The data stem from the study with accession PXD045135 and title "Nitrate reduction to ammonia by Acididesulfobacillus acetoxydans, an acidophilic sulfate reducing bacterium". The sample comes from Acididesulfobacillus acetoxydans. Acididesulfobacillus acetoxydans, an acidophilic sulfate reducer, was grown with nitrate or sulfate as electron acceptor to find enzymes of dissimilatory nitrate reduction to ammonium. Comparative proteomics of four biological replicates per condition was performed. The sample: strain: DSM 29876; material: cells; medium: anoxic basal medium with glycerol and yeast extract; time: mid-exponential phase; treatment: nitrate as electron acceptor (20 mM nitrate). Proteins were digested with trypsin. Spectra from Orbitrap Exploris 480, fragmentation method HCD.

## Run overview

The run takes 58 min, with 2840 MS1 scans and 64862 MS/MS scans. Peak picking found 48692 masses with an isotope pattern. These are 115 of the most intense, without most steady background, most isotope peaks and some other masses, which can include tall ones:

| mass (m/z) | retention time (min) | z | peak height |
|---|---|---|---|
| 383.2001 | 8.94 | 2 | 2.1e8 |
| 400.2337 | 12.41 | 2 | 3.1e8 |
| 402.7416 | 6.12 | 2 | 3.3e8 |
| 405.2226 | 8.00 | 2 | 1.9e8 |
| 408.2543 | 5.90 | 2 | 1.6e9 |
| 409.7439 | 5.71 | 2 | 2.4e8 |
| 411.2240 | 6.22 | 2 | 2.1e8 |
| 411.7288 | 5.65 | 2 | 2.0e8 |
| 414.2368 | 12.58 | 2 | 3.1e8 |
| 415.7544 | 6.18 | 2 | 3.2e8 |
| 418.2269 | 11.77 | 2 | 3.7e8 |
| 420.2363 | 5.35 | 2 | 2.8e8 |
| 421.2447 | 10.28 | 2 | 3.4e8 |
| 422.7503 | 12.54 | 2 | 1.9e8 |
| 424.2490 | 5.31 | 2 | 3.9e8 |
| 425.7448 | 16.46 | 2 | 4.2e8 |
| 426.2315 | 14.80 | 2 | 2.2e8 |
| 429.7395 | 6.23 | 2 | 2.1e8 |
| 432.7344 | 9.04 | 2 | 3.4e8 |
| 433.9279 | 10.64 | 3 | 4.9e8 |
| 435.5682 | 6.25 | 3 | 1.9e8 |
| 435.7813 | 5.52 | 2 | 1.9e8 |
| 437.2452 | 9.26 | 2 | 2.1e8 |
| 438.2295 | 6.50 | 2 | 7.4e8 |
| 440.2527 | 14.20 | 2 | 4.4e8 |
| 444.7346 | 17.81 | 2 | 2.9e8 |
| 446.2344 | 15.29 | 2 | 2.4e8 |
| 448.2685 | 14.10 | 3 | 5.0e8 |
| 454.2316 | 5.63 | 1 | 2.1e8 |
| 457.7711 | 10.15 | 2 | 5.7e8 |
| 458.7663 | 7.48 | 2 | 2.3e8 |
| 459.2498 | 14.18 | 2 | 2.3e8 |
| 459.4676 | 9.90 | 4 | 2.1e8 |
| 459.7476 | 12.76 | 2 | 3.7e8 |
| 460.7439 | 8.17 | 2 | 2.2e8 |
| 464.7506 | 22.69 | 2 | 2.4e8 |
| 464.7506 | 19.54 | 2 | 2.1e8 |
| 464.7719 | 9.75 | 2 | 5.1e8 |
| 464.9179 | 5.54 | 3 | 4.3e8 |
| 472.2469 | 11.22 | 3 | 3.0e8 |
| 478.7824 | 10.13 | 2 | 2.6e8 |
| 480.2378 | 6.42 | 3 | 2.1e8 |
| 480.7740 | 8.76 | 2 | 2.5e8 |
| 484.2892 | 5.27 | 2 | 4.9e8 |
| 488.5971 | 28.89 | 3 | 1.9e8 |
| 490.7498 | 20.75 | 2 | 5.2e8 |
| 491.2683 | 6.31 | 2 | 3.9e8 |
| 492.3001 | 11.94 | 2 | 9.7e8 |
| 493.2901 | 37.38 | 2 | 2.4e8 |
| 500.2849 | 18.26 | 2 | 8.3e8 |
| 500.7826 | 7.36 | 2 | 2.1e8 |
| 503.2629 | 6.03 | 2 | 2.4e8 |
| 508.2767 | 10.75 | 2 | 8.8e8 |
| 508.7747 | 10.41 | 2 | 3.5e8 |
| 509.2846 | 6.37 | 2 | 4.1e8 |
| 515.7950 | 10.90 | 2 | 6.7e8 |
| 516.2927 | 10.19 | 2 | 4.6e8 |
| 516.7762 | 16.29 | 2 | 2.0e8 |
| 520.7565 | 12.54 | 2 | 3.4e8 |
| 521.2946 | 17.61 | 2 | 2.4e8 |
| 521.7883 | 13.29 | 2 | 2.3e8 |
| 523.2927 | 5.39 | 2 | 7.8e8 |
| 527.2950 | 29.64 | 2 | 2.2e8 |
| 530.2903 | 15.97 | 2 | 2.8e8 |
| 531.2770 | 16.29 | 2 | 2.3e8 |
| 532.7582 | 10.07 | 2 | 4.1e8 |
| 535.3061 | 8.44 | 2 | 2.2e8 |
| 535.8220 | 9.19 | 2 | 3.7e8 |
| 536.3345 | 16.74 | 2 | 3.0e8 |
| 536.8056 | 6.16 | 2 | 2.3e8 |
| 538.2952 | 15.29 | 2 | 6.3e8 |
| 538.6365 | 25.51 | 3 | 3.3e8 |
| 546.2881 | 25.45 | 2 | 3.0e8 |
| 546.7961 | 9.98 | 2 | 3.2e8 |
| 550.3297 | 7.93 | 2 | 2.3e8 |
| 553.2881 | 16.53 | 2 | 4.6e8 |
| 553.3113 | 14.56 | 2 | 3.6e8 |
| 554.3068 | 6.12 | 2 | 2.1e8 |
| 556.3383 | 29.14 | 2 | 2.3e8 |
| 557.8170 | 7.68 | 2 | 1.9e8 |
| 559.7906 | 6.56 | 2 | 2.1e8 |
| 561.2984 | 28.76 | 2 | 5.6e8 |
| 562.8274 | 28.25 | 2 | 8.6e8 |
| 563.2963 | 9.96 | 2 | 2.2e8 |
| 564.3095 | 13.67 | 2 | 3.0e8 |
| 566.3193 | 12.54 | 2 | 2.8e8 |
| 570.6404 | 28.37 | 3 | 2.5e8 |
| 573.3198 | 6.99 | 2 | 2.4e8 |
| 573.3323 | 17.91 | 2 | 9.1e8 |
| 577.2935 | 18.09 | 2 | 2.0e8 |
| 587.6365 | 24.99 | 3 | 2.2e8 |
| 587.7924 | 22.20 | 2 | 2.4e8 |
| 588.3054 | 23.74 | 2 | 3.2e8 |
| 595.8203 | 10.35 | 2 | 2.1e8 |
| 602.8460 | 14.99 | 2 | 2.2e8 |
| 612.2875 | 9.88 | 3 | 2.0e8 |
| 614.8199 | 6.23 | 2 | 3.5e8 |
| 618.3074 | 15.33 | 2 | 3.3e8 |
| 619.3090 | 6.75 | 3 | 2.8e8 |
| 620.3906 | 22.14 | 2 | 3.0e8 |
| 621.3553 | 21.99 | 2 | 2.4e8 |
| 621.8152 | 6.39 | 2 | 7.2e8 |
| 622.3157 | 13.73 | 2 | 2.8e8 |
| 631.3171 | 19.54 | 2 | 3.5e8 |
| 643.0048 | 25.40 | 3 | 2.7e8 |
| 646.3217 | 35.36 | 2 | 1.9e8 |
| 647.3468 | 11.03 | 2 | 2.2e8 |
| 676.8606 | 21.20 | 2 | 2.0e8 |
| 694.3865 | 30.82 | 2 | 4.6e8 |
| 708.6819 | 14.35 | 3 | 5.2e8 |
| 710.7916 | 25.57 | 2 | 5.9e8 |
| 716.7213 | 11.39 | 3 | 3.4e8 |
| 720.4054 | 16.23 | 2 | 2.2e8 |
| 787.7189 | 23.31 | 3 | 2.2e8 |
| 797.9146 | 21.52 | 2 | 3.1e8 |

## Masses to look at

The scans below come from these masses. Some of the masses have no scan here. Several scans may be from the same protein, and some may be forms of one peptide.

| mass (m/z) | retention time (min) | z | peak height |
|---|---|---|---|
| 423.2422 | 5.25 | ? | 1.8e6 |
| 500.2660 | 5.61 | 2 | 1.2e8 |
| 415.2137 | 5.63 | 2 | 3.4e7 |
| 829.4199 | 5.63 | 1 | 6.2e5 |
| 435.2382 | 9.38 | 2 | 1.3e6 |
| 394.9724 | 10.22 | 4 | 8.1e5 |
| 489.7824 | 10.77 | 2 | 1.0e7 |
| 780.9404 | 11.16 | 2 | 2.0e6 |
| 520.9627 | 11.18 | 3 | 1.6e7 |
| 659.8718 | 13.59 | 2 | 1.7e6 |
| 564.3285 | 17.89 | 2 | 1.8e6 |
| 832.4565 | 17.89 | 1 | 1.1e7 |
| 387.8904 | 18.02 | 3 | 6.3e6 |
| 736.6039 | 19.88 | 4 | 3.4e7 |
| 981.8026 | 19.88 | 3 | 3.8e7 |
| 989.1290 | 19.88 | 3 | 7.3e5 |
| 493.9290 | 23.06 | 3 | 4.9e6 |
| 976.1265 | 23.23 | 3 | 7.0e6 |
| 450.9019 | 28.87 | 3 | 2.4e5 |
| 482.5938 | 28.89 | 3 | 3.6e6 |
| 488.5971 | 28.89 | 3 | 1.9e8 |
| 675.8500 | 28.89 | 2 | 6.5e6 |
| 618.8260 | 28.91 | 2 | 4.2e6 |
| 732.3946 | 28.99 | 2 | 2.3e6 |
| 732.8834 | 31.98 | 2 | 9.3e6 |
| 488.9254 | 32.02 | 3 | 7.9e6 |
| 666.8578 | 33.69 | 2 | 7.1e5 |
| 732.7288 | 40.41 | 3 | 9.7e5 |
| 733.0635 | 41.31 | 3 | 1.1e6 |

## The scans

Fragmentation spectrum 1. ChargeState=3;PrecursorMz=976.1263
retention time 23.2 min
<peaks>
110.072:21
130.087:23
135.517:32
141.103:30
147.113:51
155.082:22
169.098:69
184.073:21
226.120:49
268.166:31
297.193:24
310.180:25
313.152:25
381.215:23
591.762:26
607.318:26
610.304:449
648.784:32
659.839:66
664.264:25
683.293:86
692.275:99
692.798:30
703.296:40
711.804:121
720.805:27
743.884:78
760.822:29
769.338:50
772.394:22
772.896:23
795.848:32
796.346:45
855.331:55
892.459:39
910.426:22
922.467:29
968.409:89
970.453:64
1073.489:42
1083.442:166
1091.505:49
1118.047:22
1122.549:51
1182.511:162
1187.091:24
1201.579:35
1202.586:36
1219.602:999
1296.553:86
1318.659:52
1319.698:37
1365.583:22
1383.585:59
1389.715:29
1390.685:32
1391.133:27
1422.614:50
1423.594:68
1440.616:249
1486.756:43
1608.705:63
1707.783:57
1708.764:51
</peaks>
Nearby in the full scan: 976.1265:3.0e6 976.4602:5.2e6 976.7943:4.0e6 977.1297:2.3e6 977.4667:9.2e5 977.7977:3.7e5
Call: (pyro)-QEEGGAHYLDVNSGPAVPTEERPEAYK
How sure: secure
Explained peaks: immonium H = 110.072, y1-NH3 = 130.087, int. PA-CO = 141.103, y1 = 147.113, int. GP = 155.082, int. PA = 169.098, int. GPA = 226.120, int. PAV = 268.166, y2 = 310.180, int. SGPA = 313.152, y3 = 381.215, b11(2+) = 591.762, y5 = 607.318, y10(2+) = 610.304, b12(2+) = 648.784, y11(2+) = 659.839, b13-H2O(2+) = 683.293, b7 = 692.275, b14-H2O(2+) = 711.804, b14(2+) = 720.805, y13(2+) = 743.884, b15-NH3(2+) = 760.822, b15(2+) = 769.338, y14(2+) = 772.394, y14(2+) iso1 = 772.896, b16-H2O(2+) = 795.848, b16-NH3(2+) = 796.346, b8 = 855.331, y7 = 892.459, y17(2+) = 922.467, b9 = 968.409, parent-NH3(3+) = 970.453, b21-H2O(2+) = 1073.489, b10 = 1083.442, y20(2+) = 1118.047, y9 = 1122.549, b11 = 1182.511, y10-H2O = 1201.579, y10-NH3 = 1202.586, y10 = 1219.602, b12 = 1296.553, y11 = 1318.659, b13-H2O = 1365.583, b13 = 1383.585, y12 = 1389.715, b14-H2O = 1422.614, b14-NH3 = 1423.594, b14 = 1440.616, y13 = 1486.756, b16 = 1608.705, b17 = 1707.783

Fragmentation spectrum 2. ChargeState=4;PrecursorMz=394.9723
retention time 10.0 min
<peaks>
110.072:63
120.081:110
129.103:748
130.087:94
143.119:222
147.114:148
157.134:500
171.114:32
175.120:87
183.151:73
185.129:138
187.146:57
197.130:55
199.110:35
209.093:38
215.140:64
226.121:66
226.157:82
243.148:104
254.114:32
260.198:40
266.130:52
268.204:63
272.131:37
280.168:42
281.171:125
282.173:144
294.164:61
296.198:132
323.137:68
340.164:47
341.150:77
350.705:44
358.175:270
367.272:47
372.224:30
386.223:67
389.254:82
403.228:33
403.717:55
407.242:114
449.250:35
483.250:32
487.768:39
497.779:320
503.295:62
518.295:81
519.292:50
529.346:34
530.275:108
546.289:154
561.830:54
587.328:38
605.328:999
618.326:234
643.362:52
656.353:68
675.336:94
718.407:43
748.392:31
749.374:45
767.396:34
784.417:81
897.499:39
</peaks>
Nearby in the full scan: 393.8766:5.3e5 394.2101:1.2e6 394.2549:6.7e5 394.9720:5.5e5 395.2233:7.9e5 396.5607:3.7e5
Call: NKDPKPLQHW(ox)AVK
How sure: uncertain
Competing matches: NKDPKPLQH(ox)WAVK (outside chance)
Localization is not certain.
Explained peaks, assuming the first: immonium H = 110.072, y1-H2O = 129.103, y1-NH3 = 130.087, y1 = 147.114, b2-NH3 = 226.121, b2 = 243.148, b3-H2O = 340.164, b3-NH3 = 341.150, b3 = 358.175, y10(3+) = 407.242, y7(2+) = 449.250, y8(2+) = 497.779, y4 = 519.292, y9(2+) = 561.830, y5 = 656.353, int. PLQHW(ox)A = 749.374, y6-NH3 = 767.396, y6 = 784.417, y7 = 897.499

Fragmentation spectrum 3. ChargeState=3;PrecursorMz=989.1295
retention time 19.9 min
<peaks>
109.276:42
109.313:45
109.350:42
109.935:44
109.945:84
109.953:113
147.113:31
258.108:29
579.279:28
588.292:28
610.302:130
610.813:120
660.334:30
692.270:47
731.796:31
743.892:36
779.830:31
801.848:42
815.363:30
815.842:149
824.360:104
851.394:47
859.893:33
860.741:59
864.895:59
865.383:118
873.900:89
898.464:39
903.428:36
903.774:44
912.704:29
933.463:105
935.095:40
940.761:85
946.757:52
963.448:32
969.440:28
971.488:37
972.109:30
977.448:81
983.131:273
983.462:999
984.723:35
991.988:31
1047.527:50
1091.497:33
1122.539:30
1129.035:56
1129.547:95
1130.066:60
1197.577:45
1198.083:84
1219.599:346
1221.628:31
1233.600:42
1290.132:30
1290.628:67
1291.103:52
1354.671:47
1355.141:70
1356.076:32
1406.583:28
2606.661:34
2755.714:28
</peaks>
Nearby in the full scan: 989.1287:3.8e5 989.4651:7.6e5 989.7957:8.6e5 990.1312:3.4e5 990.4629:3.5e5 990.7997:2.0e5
Call: QEEGGAHYLDVNSGPAVPTEERPEAYK with a sodium ion in place of a proton (+21.982 Da) (unlocalised)
How sure: uncertain
Explained peaks: y1 = 147.113, b2 = 258.108, y10(2+) = 610.302, b7-NH3 = 692.270, b14-NH3(2+) = 731.796, y13(2+) = 743.892, b15-H2O(2+) = 779.830, b16-H2O(2+) = 815.363, b16-NH3(2+) = 815.842, b16(2+) = 824.360, b17-H2O(2+) = 864.895, b17-NH3(2+) = 865.383, b17(2+) = 873.900, y25(3+) = 903.428, parent-H2O(3+) = 983.131, parent-NH3(3+) = 983.462, y19(2+) = 1047.527, y9 = 1122.539, y20(2+) = 1129.035, y21(2+) = 1197.577, y21(2+) iso1 = 1198.083, y10 = 1219.599, y24(2+) = 1290.132, y24(2+) iso1 = 1290.628

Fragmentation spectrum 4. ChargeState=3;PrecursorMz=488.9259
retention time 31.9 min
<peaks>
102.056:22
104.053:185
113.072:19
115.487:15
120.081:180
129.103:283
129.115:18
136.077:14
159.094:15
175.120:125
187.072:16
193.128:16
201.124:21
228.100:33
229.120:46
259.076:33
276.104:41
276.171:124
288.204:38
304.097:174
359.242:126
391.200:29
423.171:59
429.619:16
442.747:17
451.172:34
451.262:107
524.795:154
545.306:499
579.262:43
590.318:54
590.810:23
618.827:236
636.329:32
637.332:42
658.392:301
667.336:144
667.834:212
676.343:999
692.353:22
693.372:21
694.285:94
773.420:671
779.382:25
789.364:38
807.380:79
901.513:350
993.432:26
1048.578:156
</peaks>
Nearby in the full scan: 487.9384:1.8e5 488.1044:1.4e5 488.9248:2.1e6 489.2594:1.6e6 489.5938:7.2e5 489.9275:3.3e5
Call: IN(deam)GMFKDIGEALR
How sure: secure
Explained peaks: immonium E = 102.056, immonium M = 104.053, immonium F = 120.081, immonium R = 129.115, y1 = 175.120, int. GE = 187.072, a2 = 201.124, b2 = 229.120, int. FK = 276.171, y2 = 288.204, int. N(deam)GM = 304.097, y3 = 359.242, int. FKD = 391.200, y8-NH3(2+) = 442.747, y8(2+) = 451.262, y9(2+) = 524.795, y5 = 545.306, y10(2+) = 590.318, y11(2+) = 618.827, y6 = 658.392, y12-H2O(2+) = 667.336, y12-NH3(2+) = 667.834, y12(2+) = 676.343, b6 = 692.353, y7 = 773.420, a7 = 779.382, b7-H2O = 789.364, b7 = 807.380, y8 = 901.513, y9 = 1048.578

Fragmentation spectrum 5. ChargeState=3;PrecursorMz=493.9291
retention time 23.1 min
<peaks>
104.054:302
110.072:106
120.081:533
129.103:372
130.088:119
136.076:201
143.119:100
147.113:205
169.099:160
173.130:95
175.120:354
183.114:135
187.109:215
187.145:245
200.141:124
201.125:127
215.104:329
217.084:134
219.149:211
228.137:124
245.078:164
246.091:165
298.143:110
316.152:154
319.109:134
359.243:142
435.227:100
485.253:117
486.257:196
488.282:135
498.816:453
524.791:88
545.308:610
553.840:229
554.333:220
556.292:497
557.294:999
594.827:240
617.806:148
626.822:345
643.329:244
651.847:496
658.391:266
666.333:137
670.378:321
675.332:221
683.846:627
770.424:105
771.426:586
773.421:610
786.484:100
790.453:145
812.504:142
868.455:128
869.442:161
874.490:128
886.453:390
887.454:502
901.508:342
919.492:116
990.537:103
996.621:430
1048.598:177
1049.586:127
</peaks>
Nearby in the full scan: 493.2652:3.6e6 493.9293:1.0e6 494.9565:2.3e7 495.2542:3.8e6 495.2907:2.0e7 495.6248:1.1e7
Against scan 4, the neutral mass is about 15.01 Da heavier. Shared peaks include scan 4's y1, y3, y5, y6, y7, y8, y9 and y9(2+). Shifted by that mass, divided by the ion's charge: that scan's y12(2+) to 683.846.
Call: INGM(ox)FKDIGEALR
How sure: secure
Explained peaks: immonium M = 104.054, immonium F = 120.081, y1 = 175.120, a2 = 200.141, b2 = 228.137, int. NGM(ox) = 319.109, y3 = 359.243, y4 = 488.282, y9(2+) = 524.791, y5 = 545.308, y11-CH4SO(2+) = 594.827, y11-H2O(2+) = 617.806, y11(2+) = 626.822, y12-CH4SO(2+) = 651.847, y6 = 658.391, y12-NH3(2+) = 675.332, y12(2+) = 683.846, y7 = 773.421, y8 = 901.508, y9 = 1048.598
Probably co-isolated: VDTIAFYR (2+, m/z 492.76): b2 = 215.104, b3 = 316.152, y3 = 485.253, y4 = 556.292, y6 = 770.424

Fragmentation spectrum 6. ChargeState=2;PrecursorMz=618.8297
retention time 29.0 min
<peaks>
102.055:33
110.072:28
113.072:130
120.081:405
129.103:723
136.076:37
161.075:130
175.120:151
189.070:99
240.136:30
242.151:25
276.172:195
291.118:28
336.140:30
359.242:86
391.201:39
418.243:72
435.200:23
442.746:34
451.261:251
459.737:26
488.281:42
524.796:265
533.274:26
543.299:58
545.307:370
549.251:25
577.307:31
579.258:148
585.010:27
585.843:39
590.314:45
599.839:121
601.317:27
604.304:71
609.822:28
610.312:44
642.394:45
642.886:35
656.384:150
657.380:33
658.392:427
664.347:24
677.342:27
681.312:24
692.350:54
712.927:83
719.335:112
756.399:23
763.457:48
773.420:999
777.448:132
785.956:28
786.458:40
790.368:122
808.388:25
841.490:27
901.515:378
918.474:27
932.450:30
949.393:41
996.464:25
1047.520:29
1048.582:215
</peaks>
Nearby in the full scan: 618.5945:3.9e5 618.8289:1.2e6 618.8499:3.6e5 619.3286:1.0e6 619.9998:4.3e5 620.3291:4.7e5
Against scan 4, this peptide measures about 228.11 Da lighter. Shared peaks include that scan's y5, y6, y7, y8, y8(2+), y9, y9(2+) and y10(2+). Shifted by that mass: that scan's b7 to 579.258 (b5 here).
Call: GMFKDIGEALR
How sure: secure
Explained peaks: immonium E = 102.055, immonium F = 120.081, a2 = 161.075, y1 = 175.120, b2 = 189.070, int. FK = 276.172, b3 = 336.140, y3 = 359.242, int. FKD = 391.201, y8-NH3(2+) = 442.746, y8(2+) = 451.261, y4 = 488.281, y9(2+) = 524.796, y5 = 545.307, b5 = 579.258, y10(2+) = 590.314, parent-H2O(2+) = 609.822, parent-NH3(2+) = 610.312, y6 = 658.392, a6 = 664.347, b6 = 692.350, y7-NH3 = 756.399, y7 = 773.420, y8 = 901.515, y9 = 1048.582

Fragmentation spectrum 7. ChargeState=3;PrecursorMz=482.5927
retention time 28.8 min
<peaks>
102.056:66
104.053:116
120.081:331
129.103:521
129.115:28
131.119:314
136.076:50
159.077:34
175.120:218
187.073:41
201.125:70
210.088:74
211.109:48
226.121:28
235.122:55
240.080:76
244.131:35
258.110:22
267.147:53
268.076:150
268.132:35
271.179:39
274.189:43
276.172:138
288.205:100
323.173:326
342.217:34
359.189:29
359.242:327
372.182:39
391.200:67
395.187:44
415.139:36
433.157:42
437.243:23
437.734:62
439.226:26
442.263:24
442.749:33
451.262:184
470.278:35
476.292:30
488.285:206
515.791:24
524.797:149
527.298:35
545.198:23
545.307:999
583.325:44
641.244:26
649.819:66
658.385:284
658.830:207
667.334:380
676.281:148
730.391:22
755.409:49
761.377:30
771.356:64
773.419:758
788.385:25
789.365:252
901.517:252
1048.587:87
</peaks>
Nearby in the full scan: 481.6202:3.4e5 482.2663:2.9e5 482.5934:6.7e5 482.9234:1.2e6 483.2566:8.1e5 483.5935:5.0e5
Call: no peptide assigned

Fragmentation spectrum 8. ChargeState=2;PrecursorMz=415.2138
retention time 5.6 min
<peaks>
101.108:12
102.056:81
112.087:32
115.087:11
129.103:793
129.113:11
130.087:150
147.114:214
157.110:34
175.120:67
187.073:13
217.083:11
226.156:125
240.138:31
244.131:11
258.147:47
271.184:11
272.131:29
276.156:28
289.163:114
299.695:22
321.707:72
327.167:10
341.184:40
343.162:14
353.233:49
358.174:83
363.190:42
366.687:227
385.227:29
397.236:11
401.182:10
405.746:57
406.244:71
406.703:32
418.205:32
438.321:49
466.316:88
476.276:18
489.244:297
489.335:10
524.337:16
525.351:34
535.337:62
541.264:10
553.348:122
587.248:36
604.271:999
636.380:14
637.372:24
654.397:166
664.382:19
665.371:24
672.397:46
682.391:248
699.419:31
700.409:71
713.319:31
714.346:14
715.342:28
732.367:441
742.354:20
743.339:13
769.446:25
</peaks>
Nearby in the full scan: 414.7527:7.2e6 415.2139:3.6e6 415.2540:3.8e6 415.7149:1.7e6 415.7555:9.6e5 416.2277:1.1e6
Call: PKDAENR
How sure: secure
Explained peaks: immonium K = 101.108, immonium E = 102.056, immonium R-NH3 = 112.087, immonium R = 129.113, y1-H2O = 157.110, y1 = 175.120, int. DA = 187.073, b2 = 226.156, int. KD = 244.131, y2 = 289.163, b3 = 341.184, y6-NH3(2+) = 358.174, y6(2+) = 366.687, y3-NH3 = 401.182, parent-NH3(2+) = 406.703, y3 = 418.205, y4 = 489.244, b5 = 541.264, y5-NH3 = 587.248, y5 = 604.271, y6-NH3 = 715.342, y6 = 732.367

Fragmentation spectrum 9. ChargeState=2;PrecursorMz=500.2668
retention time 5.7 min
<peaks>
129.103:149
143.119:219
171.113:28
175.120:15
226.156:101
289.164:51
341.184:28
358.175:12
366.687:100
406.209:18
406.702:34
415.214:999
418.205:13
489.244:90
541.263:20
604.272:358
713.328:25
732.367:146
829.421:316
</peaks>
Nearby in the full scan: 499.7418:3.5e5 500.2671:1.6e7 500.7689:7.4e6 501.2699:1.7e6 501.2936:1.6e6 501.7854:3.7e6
Compared with scan 8, this peptide measures about 170.11 Da heavier. The two peak together, so the shorter may have broken off the longer in the ion source. The peaks in common include that scan's y1, y2, y3, y4, y5, y6 and y6(2+).
Call: GIPKDAENR
How sure: secure
Explained peaks: a2 = 143.119, b2 = 171.113, y1 = 175.120, int. PK = 226.156, y2 = 289.164, int. PKD = 341.184, y6-NH3(2+) = 358.175, y6(2+) = 366.687, y7-H2O(2+) = 406.209, y7-NH3(2+) = 406.702, y7(2+) = 415.214, y3 = 418.205, y4 = 489.244, int. PKDAE = 541.263, y5 = 604.272, y6 = 732.367, y7 = 829.421

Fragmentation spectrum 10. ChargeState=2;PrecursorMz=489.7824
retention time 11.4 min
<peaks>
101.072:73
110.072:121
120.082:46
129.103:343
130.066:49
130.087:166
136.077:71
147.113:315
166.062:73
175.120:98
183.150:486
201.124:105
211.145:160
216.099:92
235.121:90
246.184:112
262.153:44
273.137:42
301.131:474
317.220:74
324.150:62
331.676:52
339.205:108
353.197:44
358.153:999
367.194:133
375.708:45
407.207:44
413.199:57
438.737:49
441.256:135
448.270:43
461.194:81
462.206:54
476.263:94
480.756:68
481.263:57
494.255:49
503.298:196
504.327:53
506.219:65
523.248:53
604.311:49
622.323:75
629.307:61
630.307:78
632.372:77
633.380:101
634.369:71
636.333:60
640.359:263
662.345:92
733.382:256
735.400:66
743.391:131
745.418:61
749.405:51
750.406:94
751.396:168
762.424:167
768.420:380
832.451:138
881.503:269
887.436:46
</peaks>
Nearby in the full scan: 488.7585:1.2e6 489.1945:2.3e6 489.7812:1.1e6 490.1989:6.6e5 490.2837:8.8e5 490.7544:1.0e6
Call: PLQHWAVK
How sure: secure
Explained peaks: immonium Q = 101.072, immonium H = 110.072, y1-H2O = 129.103, y1-NH3 = 130.087, y1 = 147.113, a2 = 183.150, b2 = 211.145, y2 = 246.184, y3 = 317.220, int. HW = 324.150, b5(2+) = 331.676, b3 = 339.205, b6(2+) = 367.194, y7(2+) = 441.256, a4 = 448.270, b4 = 476.263, int. HWAV = 494.255, y4 = 503.298, int. QHWA = 523.248, y5 = 640.359, b5 = 662.345, b6 = 733.382, y6-NH3 = 751.396, y6 = 768.420, b7 = 832.451, y7 = 881.503

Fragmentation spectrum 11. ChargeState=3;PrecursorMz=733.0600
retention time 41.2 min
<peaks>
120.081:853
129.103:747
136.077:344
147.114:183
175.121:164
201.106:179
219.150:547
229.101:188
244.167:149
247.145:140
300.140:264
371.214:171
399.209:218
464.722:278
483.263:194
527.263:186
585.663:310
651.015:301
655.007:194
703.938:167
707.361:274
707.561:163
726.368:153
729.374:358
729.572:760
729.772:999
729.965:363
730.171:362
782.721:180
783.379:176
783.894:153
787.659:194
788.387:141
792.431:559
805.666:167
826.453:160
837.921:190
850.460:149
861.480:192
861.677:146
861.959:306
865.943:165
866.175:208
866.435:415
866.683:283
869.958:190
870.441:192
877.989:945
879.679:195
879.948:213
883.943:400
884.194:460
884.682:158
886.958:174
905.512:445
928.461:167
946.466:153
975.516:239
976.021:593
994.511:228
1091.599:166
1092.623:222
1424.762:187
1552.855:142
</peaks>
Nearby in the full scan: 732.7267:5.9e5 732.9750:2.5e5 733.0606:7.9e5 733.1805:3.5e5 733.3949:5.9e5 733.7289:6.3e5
Call: VFPMAVQFN(deam)ASVIGLTMDKK
How sure: uncertain
Competing matches: VFPMAVQFNASVIGLTMDKK at M+1 (outside chance); VFPMAVQ(deam)FNASVIGLTMDKK (outside chance)
Explained peaks, assuming the first: immonium F = 120.081, y1-H2O = 129.103, y1 = 147.114, a2 = 219.150, b2 = 247.145, int. PMA = 300.140, int. PMAV = 399.209, int. PMAVQ = 527.263, y7 = 792.431, y15(2+) = 826.453, y16(2+) = 861.959, y8 = 905.512, y18(2+) = 976.021, y10 = 1091.599, y13 = 1424.762

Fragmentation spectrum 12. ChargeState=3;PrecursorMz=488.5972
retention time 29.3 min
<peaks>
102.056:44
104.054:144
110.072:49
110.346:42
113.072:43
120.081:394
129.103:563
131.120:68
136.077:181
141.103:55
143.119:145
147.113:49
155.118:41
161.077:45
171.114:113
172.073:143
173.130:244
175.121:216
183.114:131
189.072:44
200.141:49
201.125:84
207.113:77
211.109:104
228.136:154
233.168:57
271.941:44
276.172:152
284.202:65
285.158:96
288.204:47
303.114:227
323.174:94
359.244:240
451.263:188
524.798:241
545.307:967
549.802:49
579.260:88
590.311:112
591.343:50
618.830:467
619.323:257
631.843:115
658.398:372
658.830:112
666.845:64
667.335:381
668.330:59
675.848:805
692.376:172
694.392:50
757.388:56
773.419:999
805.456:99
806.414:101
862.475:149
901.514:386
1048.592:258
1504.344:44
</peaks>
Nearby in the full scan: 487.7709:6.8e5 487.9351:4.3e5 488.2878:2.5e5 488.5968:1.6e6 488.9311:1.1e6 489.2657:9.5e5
Against scan 4, the neutral mass is about 0.99 Da lighter. Shared peaks include scan 4's y6, y7, y8, y8(2+), y9, y9(2+), y10(2+) and y11(2+). Shifted by that mass, divided by the ion's charge: scan 4's b2 to 228.136, y12(2+) to 675.848.
Call: INGMFKDIGEALR
How sure: secure
Explained peaks: immonium E = 102.056, immonium M = 104.054, immonium F = 120.081, int. IG-CO = 143.119, int. GM-CO = 161.077, int. IG = 171.114, int. NG = 172.073, y1 = 175.121, int. GM = 189.072, a2 = 200.141, b2-NH3 = 211.109, b2 = 228.136, int. FK = 276.172, b3 = 285.158, y2 = 288.204, int. NGM = 303.114, y3 = 359.244, y8(2+) = 451.263, y9(2+) = 524.798, y5 = 545.307, y10(2+) = 590.311, y11(2+) = 618.830, y6 = 658.398, y12-H2O(2+) = 666.845, y12-NH3(2+) = 667.335, y12(2+) = 675.848, y7 = 773.419, y8 = 901.514, y9 = 1048.592

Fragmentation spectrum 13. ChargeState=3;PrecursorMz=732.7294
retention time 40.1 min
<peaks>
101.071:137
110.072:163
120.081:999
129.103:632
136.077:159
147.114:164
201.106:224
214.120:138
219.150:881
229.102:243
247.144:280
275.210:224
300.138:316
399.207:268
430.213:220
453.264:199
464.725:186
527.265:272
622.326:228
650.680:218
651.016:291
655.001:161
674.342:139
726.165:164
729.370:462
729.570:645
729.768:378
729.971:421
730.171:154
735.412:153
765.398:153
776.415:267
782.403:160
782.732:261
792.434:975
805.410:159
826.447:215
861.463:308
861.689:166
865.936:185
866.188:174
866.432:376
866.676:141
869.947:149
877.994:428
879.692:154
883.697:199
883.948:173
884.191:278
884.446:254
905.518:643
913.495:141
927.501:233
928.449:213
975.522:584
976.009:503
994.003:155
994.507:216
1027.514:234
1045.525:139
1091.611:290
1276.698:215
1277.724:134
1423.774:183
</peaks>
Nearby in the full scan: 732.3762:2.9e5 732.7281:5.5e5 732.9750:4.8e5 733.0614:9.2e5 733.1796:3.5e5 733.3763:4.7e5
Call: VFPMAVQFNASVIGLTMDKK
How sure: secure
Explained peaks: immonium Q = 101.071, immonium F = 120.081, y1-H2O = 129.103, y1 = 147.114, a2 = 219.150, b2 = 247.144, y2 = 275.210, int. PMA = 300.138, int. PMAV = 399.207, int. MAVQ = 430.213, y8(2+) = 453.264, int. PMAVQ = 527.265, y5 = 622.326, y18(3+) = 650.680, y18(3+) iso1 = 651.016, int. PMAVQF = 674.342, y6 = 735.412, y14(2+) = 776.415, y7 = 792.434, y16(2+) = 861.463, y8 = 905.518, y18(2+) = 975.522, y10 = 1091.611, y12 = 1276.698, y13 = 1423.774

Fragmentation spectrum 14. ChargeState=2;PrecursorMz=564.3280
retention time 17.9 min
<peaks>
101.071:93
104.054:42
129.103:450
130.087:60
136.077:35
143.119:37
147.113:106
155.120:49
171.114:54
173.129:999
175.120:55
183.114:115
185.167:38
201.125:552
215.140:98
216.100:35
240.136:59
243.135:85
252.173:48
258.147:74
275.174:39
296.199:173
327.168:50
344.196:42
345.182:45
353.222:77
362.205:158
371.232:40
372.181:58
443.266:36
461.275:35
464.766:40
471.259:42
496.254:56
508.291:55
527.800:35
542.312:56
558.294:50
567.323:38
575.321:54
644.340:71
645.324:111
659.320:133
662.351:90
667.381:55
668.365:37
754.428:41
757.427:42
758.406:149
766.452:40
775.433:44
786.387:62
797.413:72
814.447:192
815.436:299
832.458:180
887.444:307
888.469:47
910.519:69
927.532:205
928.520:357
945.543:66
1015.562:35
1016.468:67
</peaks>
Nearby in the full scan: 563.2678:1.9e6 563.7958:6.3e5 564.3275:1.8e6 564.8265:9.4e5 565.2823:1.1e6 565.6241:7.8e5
Call: no reliable match

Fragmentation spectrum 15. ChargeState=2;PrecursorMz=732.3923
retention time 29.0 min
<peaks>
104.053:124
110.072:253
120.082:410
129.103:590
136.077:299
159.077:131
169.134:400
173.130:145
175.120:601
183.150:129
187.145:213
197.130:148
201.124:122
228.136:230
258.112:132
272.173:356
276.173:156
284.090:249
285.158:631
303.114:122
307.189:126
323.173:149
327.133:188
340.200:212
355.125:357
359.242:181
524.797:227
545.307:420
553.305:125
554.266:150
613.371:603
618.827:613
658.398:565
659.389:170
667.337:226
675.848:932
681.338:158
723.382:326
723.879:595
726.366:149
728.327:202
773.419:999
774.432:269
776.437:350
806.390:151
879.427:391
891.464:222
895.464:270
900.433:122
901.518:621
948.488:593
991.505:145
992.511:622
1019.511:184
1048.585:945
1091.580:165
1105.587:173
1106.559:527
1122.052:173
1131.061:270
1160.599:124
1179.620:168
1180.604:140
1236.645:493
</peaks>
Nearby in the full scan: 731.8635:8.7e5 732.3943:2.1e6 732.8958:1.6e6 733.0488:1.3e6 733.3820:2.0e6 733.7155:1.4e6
Same neutral mass as scan 12, at another charge and at about the same time. Recurring here: that scan's y3, y5, y7, y8, y9, y9(2+), y11(2+) and y12(2+).
Call: INGMFKDIGEALR
How sure: secure
Explained peaks: immonium M = 104.053, immonium F = 120.082, y1 = 175.120, b2 = 228.136, int. GEA = 258.112, int. FK = 276.173, b3 = 285.158, int. NGM = 303.114, y3 = 359.242, y9(2+) = 524.797, y5 = 545.307, y11(2+) = 618.827, y12-NH3(2+) = 667.337, y12(2+) = 675.848, parent-H2O(2+) = 723.382, parent-NH3(2+) = 723.879, y7 = 773.419, b7 = 806.390, y8 = 901.518, y9 = 1048.585, y10 = 1179.620, y11 = 1236.645
Probably co-isolated: TLSDHPVELVSAGDYPEVLR (3+, m/z 733.05): y5 = 613.371, y6 = 776.437, b8 = 879.427, y7 = 891.464, y8 = 948.488, b9 = 992.511, b10 = 1091.580, y10 = 1106.559

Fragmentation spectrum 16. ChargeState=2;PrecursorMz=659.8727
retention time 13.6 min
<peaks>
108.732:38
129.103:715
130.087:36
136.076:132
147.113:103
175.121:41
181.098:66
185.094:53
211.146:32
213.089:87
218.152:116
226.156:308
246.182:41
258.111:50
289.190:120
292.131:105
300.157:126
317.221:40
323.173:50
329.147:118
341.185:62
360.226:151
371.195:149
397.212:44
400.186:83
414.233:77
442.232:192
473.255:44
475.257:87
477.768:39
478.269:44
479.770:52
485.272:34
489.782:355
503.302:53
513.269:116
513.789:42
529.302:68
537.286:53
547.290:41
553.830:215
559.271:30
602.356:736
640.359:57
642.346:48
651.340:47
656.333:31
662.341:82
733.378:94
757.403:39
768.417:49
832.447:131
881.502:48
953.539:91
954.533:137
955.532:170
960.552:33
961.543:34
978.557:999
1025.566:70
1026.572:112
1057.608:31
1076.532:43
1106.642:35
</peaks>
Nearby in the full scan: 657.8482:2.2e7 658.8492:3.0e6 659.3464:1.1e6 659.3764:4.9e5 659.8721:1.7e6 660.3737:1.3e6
Compared with scan 10, the neutral mass is about 340.18 Da heavier. Shared peaks include scan 10's y1, y2, y3, y4, y5, y6 and y7. Shifted by that mass, divided by the ion's charge: scan 10's b6(2+) to 537.286 (b9(2+) here).
Call: DPKPLQHWAVK
How sure: secure
Explained peaks: y1-H2O = 129.103, y1-NH3 = 130.087, y1 = 147.113, a2 = 185.094, int. PL = 211.146, b2 = 213.089, int. PK = 226.156, y2 = 246.182, y3 = 317.221, b3-H2O = 323.173, b3 = 341.185, y8(2+) = 489.782, y4 = 503.302, b9(2+) = 537.286, y9(2+) = 553.830, y10(2+) = 602.356, y5 = 640.359, int. PLQHW = 662.341, int. PLQHWA = 733.378, y6 = 768.417, y7 = 881.502, y8-NH3 = 961.543, y8 = 978.557, y9 = 1106.642

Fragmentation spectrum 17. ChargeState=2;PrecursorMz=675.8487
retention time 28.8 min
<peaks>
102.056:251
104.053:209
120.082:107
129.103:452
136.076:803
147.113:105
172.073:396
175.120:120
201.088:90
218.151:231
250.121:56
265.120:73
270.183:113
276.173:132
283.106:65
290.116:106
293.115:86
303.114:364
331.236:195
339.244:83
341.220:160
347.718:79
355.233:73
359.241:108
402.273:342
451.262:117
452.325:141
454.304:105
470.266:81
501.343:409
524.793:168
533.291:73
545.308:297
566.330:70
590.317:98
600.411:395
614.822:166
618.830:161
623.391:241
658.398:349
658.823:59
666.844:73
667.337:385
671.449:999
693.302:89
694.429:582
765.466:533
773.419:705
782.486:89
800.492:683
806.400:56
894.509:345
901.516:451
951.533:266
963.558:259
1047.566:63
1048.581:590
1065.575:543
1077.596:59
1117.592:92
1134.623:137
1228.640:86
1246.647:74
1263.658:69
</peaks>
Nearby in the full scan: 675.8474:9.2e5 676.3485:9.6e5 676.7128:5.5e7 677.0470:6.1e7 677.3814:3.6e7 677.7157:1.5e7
Compared with scan 12, this peptide measures about 113.09 Da lighter. The two peak together, so the shorter may have broken off the longer in the ion source. Shared peaks include that scan's y6, y7, y8, y8(2+), y9, y9(2+), y10(2+) and y11(2+). Shifted by that mass: that scan's b3 to 172.073 (b2 here).
Call: NGMFKDIGEALR
How sure: secure
Explained peaks: immonium E = 102.056, immonium M = 104.053, immonium F = 120.082, b2 = 172.073, y1 = 175.120, b3 = 303.114, y3 = 359.241, y8(2+) = 451.262, y9(2+) = 524.793, y5 = 545.308, y10(2+) = 590.317, y11(2+) = 618.830, y6 = 658.398, parent-H2O(2+) = 666.844, parent-NH3(2+) = 667.337, b6 = 693.302, y7 = 773.419, b7 = 806.400, y8 = 901.516, y9 = 1048.581

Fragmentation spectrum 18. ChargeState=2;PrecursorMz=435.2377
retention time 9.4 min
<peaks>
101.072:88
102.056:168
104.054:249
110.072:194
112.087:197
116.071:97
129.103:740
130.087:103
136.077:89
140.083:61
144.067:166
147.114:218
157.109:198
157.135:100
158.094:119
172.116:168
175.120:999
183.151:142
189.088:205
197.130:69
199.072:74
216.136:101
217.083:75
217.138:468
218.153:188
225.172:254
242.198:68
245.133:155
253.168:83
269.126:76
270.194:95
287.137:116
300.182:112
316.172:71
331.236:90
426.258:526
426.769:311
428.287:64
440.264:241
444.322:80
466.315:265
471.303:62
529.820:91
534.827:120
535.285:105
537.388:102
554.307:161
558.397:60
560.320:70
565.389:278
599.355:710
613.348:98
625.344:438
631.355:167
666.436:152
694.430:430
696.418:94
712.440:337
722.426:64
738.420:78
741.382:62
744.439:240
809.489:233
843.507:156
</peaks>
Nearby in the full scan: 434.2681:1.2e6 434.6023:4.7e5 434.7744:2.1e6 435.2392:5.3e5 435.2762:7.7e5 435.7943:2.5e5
Call: MLANPAPR
How sure: secure
Explained peaks: immonium M = 104.054, immonium R-NH3 = 112.087, y1-H2O = 157.109, y1-NH3 = 158.094, y1 = 175.120, a2 = 217.138, b2 = 245.133, b3 = 316.172, y4 = 440.264, y5 = 554.307, y6 = 625.344
Probably co-isolated: RLPVVER (2+, m/z 434.77): b2 = 270.194, b4 = 466.315, b5 = 565.389, y5 = 599.355, b6 = 694.430, y6 = 712.440

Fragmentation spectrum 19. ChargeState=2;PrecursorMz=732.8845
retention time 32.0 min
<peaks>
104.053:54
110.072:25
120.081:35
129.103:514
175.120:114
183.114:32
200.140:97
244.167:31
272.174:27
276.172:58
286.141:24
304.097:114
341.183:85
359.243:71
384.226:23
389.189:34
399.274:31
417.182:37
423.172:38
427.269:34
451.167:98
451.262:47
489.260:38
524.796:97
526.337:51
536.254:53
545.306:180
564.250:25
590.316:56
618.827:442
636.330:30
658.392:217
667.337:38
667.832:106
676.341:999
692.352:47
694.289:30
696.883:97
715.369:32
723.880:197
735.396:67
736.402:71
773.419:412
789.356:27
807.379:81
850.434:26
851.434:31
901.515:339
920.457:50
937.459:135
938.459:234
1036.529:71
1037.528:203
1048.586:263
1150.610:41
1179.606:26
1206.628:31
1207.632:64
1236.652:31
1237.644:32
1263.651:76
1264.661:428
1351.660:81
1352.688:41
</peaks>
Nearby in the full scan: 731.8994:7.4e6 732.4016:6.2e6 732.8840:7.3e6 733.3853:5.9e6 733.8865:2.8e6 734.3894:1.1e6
The same neutral mass as scan 4, in a different charge state and at about the same time. The peaks in common include that scan's y7, y8, y8(2+), y9, y9(2+), y10(2+), y11(2+) and y12(2+).
Call: IN(deam)GMFKDIGEALR
How sure: secure
Explained peaks: immonium M = 104.053, immonium F = 120.081, y1 = 175.120, int. FK = 276.172, b3 = 286.141, int. N(deam)GM = 304.097, y3 = 359.243, a4 = 389.189, b4 = 417.182, int. N(deam)GMF = 451.167, y8(2+) = 451.262, y9(2+) = 524.796, a5 = 536.254, y5 = 545.306, b5 = 564.250, y10(2+) = 590.316, y11(2+) = 618.827, y6 = 658.392, y12-H2O(2+) = 667.337, y12-NH3(2+) = 667.832, y12(2+) = 676.341, b6 = 692.352, parent-H2O(2+) = 723.880, y7 = 773.419, b7 = 807.379, y8 = 901.515, b8 = 920.457, y9 = 1048.586, y11 = 1236.652

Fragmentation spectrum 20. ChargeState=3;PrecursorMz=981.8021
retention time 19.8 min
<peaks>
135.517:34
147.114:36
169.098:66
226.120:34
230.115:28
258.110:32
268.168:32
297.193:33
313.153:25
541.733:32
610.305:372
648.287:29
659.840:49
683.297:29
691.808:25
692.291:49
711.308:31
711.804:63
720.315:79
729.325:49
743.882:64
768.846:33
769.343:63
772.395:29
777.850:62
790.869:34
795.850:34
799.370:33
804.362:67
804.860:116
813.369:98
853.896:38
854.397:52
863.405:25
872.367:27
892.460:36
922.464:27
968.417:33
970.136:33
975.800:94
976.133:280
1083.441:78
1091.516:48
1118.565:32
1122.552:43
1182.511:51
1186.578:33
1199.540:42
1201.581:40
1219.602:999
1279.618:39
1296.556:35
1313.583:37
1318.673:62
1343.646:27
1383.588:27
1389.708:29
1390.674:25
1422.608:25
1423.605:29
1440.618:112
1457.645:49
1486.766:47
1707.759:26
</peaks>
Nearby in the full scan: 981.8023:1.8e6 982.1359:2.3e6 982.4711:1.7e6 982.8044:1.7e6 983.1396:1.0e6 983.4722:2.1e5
Against scan 1, the neutral mass is about 17.03 Da heavier. Shared peaks include scan 1's y10(2+), y11, y11(2+), y12, y13, y13(2+), y14(2+) and y17(2+). Moved by the same mass, divided by the ion's charge: that scan's b8 to 872.367, b11 to 1199.540, b12 to 1313.583, b14 to 1457.645, b14(2+) to 729.325.
Call: QEEGGAHYLDVNSGPAVPTEERPEAYK
How sure: secure
Explained peaks: y1 = 147.114, int. PA = 169.098, int. GPA = 226.120, a2 = 230.115, b2 = 258.110, int. PAV = 268.168, int. SGPA = 313.153, b10-H2O(2+) = 541.733, y10(2+) = 610.305, b12-H2O(2+) = 648.287, y11(2+) = 659.840, b13-H2O(2+) = 691.808, b13-NH3(2+) = 692.291, b14-H2O(2+) = 720.315, b14(2+) = 729.325, y13(2+) = 743.882, b15-H2O(2+) = 768.846, b15-NH3(2+) = 769.343, y14(2+) = 772.395, b15(2+) = 777.850, b16-H2O(2+) = 804.362, b16-NH3(2+) = 804.860, b16(2+) = 813.369, b17-H2O(2+) = 853.896, b17-NH3(2+) = 854.397, b8 = 872.367, y7 = 892.460, y17(2+) = 922.464, b9-NH3 = 968.417, parent-H2O(3+) = 975.800, parent-NH3(3+) = 976.133, b10-NH3 = 1083.441, y9 = 1122.552, b11-NH3 = 1182.511, y21(2+) = 1186.578, b11 = 1199.540, y10-H2O = 1201.581, y10 = 1219.602, b12-NH3 = 1296.556, b12 = 1313.583, y11 = 1318.673, y25(2+) = 1343.646, b13-NH3 = 1383.588, y12 = 1389.708, b14-NH3 = 1440.618, b14 = 1457.645, y13 = 1486.766, b17-NH3 = 1707.759

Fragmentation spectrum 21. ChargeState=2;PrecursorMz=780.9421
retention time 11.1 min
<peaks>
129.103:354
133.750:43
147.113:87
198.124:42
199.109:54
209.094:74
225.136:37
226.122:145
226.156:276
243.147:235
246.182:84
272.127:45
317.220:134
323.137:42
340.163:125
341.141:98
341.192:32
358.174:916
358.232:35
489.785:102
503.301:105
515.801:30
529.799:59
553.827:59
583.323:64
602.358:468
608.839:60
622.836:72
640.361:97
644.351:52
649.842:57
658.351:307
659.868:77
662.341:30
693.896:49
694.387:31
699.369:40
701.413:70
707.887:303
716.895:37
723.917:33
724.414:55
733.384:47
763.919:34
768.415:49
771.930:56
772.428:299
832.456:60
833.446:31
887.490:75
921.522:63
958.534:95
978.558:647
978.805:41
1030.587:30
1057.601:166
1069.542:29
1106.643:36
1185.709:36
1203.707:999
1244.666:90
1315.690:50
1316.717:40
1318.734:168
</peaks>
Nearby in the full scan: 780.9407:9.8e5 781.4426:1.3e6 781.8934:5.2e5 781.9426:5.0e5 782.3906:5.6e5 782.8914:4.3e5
Against scan 16, the neutral mass is about 242.14 Da heavier. Shared peaks include that scan's y4, y5, y6, y8, y8(2+), y9, y9(2+) and y10(2+). Shifted by that mass, divided by the ion's charge: scan 16's b3 to 583.323 (b5 here), b9(2+) to 658.351 (b11(2+) here).
Call: NKDPKPLQHWAVK
How sure: secure
Explained peaks: y1-H2O = 129.103, y1 = 147.113, b2-H2O = 225.136, b2-NH3 = 226.122, int. PK = 226.156, b2 = 243.147, y2 = 246.182, y3 = 317.220, b3-H2O = 340.163, b3 = 358.174, y8(2+) = 489.785, y4 = 503.301, b9(2+) = 529.799, y9(2+) = 553.827, b5 = 583.323, y10(2+) = 602.358, b10(2+) = 622.836, y5 = 640.361, b11-NH3(2+) = 649.842, b11(2+) = 658.351, y11(2+) = 659.868, int. PLQHW = 662.341, b12-NH3(2+) = 699.369, int. PKPLQH = 701.413, b12(2+) = 707.887, y12(2+) = 723.917, y12(2+) iso1 = 724.414, int. PLQHWA = 733.384, y6 = 768.415, parent-H2O(2+) = 771.930, parent-NH3(2+) = 772.428, b8 = 921.522, y8 = 978.558, y9 = 1106.643, y10 = 1203.707, b10 = 1244.666, b11 = 1315.690, y11 = 1318.734

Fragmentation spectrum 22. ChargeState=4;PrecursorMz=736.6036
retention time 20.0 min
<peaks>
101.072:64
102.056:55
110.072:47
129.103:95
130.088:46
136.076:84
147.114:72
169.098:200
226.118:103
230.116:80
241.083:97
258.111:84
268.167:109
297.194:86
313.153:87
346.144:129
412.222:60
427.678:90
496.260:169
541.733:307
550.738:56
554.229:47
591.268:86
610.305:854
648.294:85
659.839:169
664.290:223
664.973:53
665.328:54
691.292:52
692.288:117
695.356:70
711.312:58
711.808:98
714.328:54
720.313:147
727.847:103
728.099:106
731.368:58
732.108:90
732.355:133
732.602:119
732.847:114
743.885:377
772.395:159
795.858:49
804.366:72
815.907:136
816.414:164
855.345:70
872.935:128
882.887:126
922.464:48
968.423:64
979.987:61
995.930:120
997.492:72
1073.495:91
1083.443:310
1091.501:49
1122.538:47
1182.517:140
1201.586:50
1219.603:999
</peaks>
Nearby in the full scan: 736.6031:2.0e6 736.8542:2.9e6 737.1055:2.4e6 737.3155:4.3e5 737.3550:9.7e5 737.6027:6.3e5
Same neutral mass as scan 20, in a different charge state and at about the same time. Recurring here: that scan's y1, y9, y10, y10(2+), y11(2+), y13(2+), y14(2+) and y17(2+).
Call: QEEGGAHYLDVNSGPAVPTEERPEAYK
How sure: probable
Explained peaks: a1 = 101.072, immonium E = 102.056, immonium H = 110.072, y1-H2O = 129.103, y1-NH3 = 130.088, immonium Y = 136.076, y1 = 147.114, int. PA = 169.098, int. GPA = 226.118, a2 = 230.116, b2-NH3 = 241.083, b2 = 258.111, int. PAV = 268.167, int. SGPA = 313.153, b7-H2O(2+) = 346.144, b8-H2O(2+) = 427.678, y13(3+) = 496.260, b10-H2O(2+) = 541.733, b10(2+) = 550.738, b6-H2O = 554.229, b11-H2O(2+) = 591.268, y10(2+) = 610.305, b12-H2O(2+) = 648.294, y11(2+) = 659.839, b7-H2O = 691.292, y12(2+) = 695.356, b14-H2O(2+) = 720.313, parent-H2O(4+) = 732.108, parent-NH3(4+) = 732.355, parent-NH3(4+) iso1 = 732.602, parent-NH3(4+) iso2 = 732.847, y13(2+) = 743.885, y14(2+) = 772.395, b16-H2O(2+) = 804.366, y15(2+) = 815.907, y15(2+) iso1 = 816.414, y16(2+) = 872.935, y17(2+) = 922.464, b9-NH3 = 968.423, y18(2+) = 979.987, b10-NH3 = 1083.443, y9 = 1122.538, b11-NH3 = 1182.517, y10-H2O = 1201.586, y10 = 1219.603

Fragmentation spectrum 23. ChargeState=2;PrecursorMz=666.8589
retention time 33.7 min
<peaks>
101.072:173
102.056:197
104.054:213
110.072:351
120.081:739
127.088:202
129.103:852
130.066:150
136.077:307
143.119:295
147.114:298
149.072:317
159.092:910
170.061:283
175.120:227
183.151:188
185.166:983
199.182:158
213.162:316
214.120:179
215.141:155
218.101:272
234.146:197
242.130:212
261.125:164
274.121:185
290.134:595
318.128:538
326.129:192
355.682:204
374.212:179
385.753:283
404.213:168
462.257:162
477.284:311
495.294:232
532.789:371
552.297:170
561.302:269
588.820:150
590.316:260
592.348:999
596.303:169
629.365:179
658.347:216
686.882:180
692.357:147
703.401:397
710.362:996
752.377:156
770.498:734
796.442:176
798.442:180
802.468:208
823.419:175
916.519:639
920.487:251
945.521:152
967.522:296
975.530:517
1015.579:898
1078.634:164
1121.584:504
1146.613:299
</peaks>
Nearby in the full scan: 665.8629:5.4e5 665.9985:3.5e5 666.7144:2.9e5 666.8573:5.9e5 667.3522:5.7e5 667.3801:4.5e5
Call: WMVNVLQEVSK
How sure: secure
Explained peaks: immonium Q = 101.072, immonium E = 102.056, immonium M = 104.054, y1-H2O = 129.103, y1 = 147.114, immonium W = 159.092, y2 = 234.146, a2 = 290.134, b2 = 318.128, y4 = 462.257, y5 = 590.316, parent-NH3(2+) = 658.347, y6 = 703.401, y7 = 802.468, y8 = 916.519, y9 = 1015.579, y10 = 1146.613
Probably co-isolated: DNRPLNPLPYLIPPPGKP (3+, m/z 666.72): y5 = 495.294, y6 = 592.348, b6 = 710.362, y10 = 1078.634

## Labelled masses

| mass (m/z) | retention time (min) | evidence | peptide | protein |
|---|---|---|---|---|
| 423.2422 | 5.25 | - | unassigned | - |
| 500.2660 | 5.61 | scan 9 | GIPKDAENR | Dihydropteroate synthase, DHPS (A0A8S0XC08) |
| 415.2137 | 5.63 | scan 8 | PKDAENR | Dihydropteroate synthase, DHPS (A0A8S0XC08) |
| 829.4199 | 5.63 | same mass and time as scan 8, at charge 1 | PKDAENR | Dihydropteroate synthase, DHPS (A0A8S0XC08) |
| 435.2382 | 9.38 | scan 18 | MLANPAPR | Dihydropteroate synthase, DHPS (A0A8S0XC08) |
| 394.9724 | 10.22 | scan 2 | NKDPKPLQHW(ox)AVK (uncertain) | Dihydropteroate synthase, DHPS (A0A8S0XC08), if the peptide is right |
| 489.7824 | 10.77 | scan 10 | PLQHWAVK | Dihydropteroate synthase, DHPS (A0A8S0XC08) |
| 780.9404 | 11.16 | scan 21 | NKDPKPLQHWAVK | Dihydropteroate synthase, DHPS (A0A8S0XC08) |
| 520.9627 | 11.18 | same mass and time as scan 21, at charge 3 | NKDPKPLQHWAVK | Dihydropteroate synthase, DHPS (A0A8S0XC08) |
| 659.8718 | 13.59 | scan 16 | DPKPLQHWAVK | Dihydropteroate synthase, DHPS (A0A8S0XC08) |
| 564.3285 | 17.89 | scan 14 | unassigned | - |
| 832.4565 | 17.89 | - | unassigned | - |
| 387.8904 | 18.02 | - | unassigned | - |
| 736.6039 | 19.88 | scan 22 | QEEGGAHYLDVNSGPAVPTEERPEAYK | Dihydropteroate synthase, DHPS (A0A8S0XC08) |
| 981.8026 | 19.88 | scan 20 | QEEGGAHYLDVNSGPAVPTEERPEAYK | Dihydropteroate synthase, DHPS (A0A8S0XC08) |
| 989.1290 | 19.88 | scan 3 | QEEGGAHYLDVNSGPAVPTEERPEAYK and a sodium ion in place of a proton (+21.982 Da), position not fixed by the fragments (only a guess) | Dihydropteroate synthase, DHPS (A0A8S0XC08), if the peptide is right |
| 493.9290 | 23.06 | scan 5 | INGM(ox)FKDIGEALR | Dihydropteroate synthase, DHPS (A0A8S0XC08) |
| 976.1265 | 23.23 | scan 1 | (pyro)-QEEGGAHYLDVNSGPAVPTEERPEAYK | Dihydropteroate synthase, DHPS (A0A8S0XC08) |
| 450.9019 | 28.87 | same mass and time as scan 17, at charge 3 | NGMFKDIGEALR | Dihydropteroate synthase, DHPS (A0A8S0XC08) |
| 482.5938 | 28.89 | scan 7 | unassigned | - |
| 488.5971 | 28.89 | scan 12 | INGMFKDIGEALR | Dihydropteroate synthase, DHPS (A0A8S0XC08) |
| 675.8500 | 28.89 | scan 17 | NGMFKDIGEALR | Dihydropteroate synthase, DHPS (A0A8S0XC08) |
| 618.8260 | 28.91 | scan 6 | GMFKDIGEALR | Dihydropteroate synthase, DHPS (A0A8S0XC08) |
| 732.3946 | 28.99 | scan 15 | INGMFKDIGEALR | Dihydropteroate synthase, DHPS (A0A8S0XC08) |
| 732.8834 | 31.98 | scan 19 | IN(deam)GMFKDIGEALR | Dihydropteroate synthase, DHPS (A0A8S0XC08) |
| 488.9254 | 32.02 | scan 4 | IN(deam)GMFKDIGEALR | Dihydropteroate synthase, DHPS (A0A8S0XC08) |
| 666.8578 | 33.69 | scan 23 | WMVNVLQEVSK | Dihydropteroate synthase, DHPS (A0A8S0XC08) |
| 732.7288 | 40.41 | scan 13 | VFPMAVQFNASVIGLTMDKK | Dihydropteroate synthase, DHPS (A0A8S0XC08) |
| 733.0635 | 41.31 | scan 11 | VFPMAVQFN(deam)ASVIGLTMDKK (modification uncertain) | Dihydropteroate synthase, DHPS (A0A8S0XC08) |

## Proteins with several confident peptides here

- Scans 1, 4, 5, 6, 8, 9, 10, 11, 12, 13, 15, 16, 17, 18, 19, 20, 21, 22 and 23: 12 peptides of Dihydropteroate synthase, DHPS (DEACI_1300, A0A8S0XC08). These scans cover residues 8-71, 110-138 and 187-194 of its 264 residues. Scans 2 and 3 may belong here too.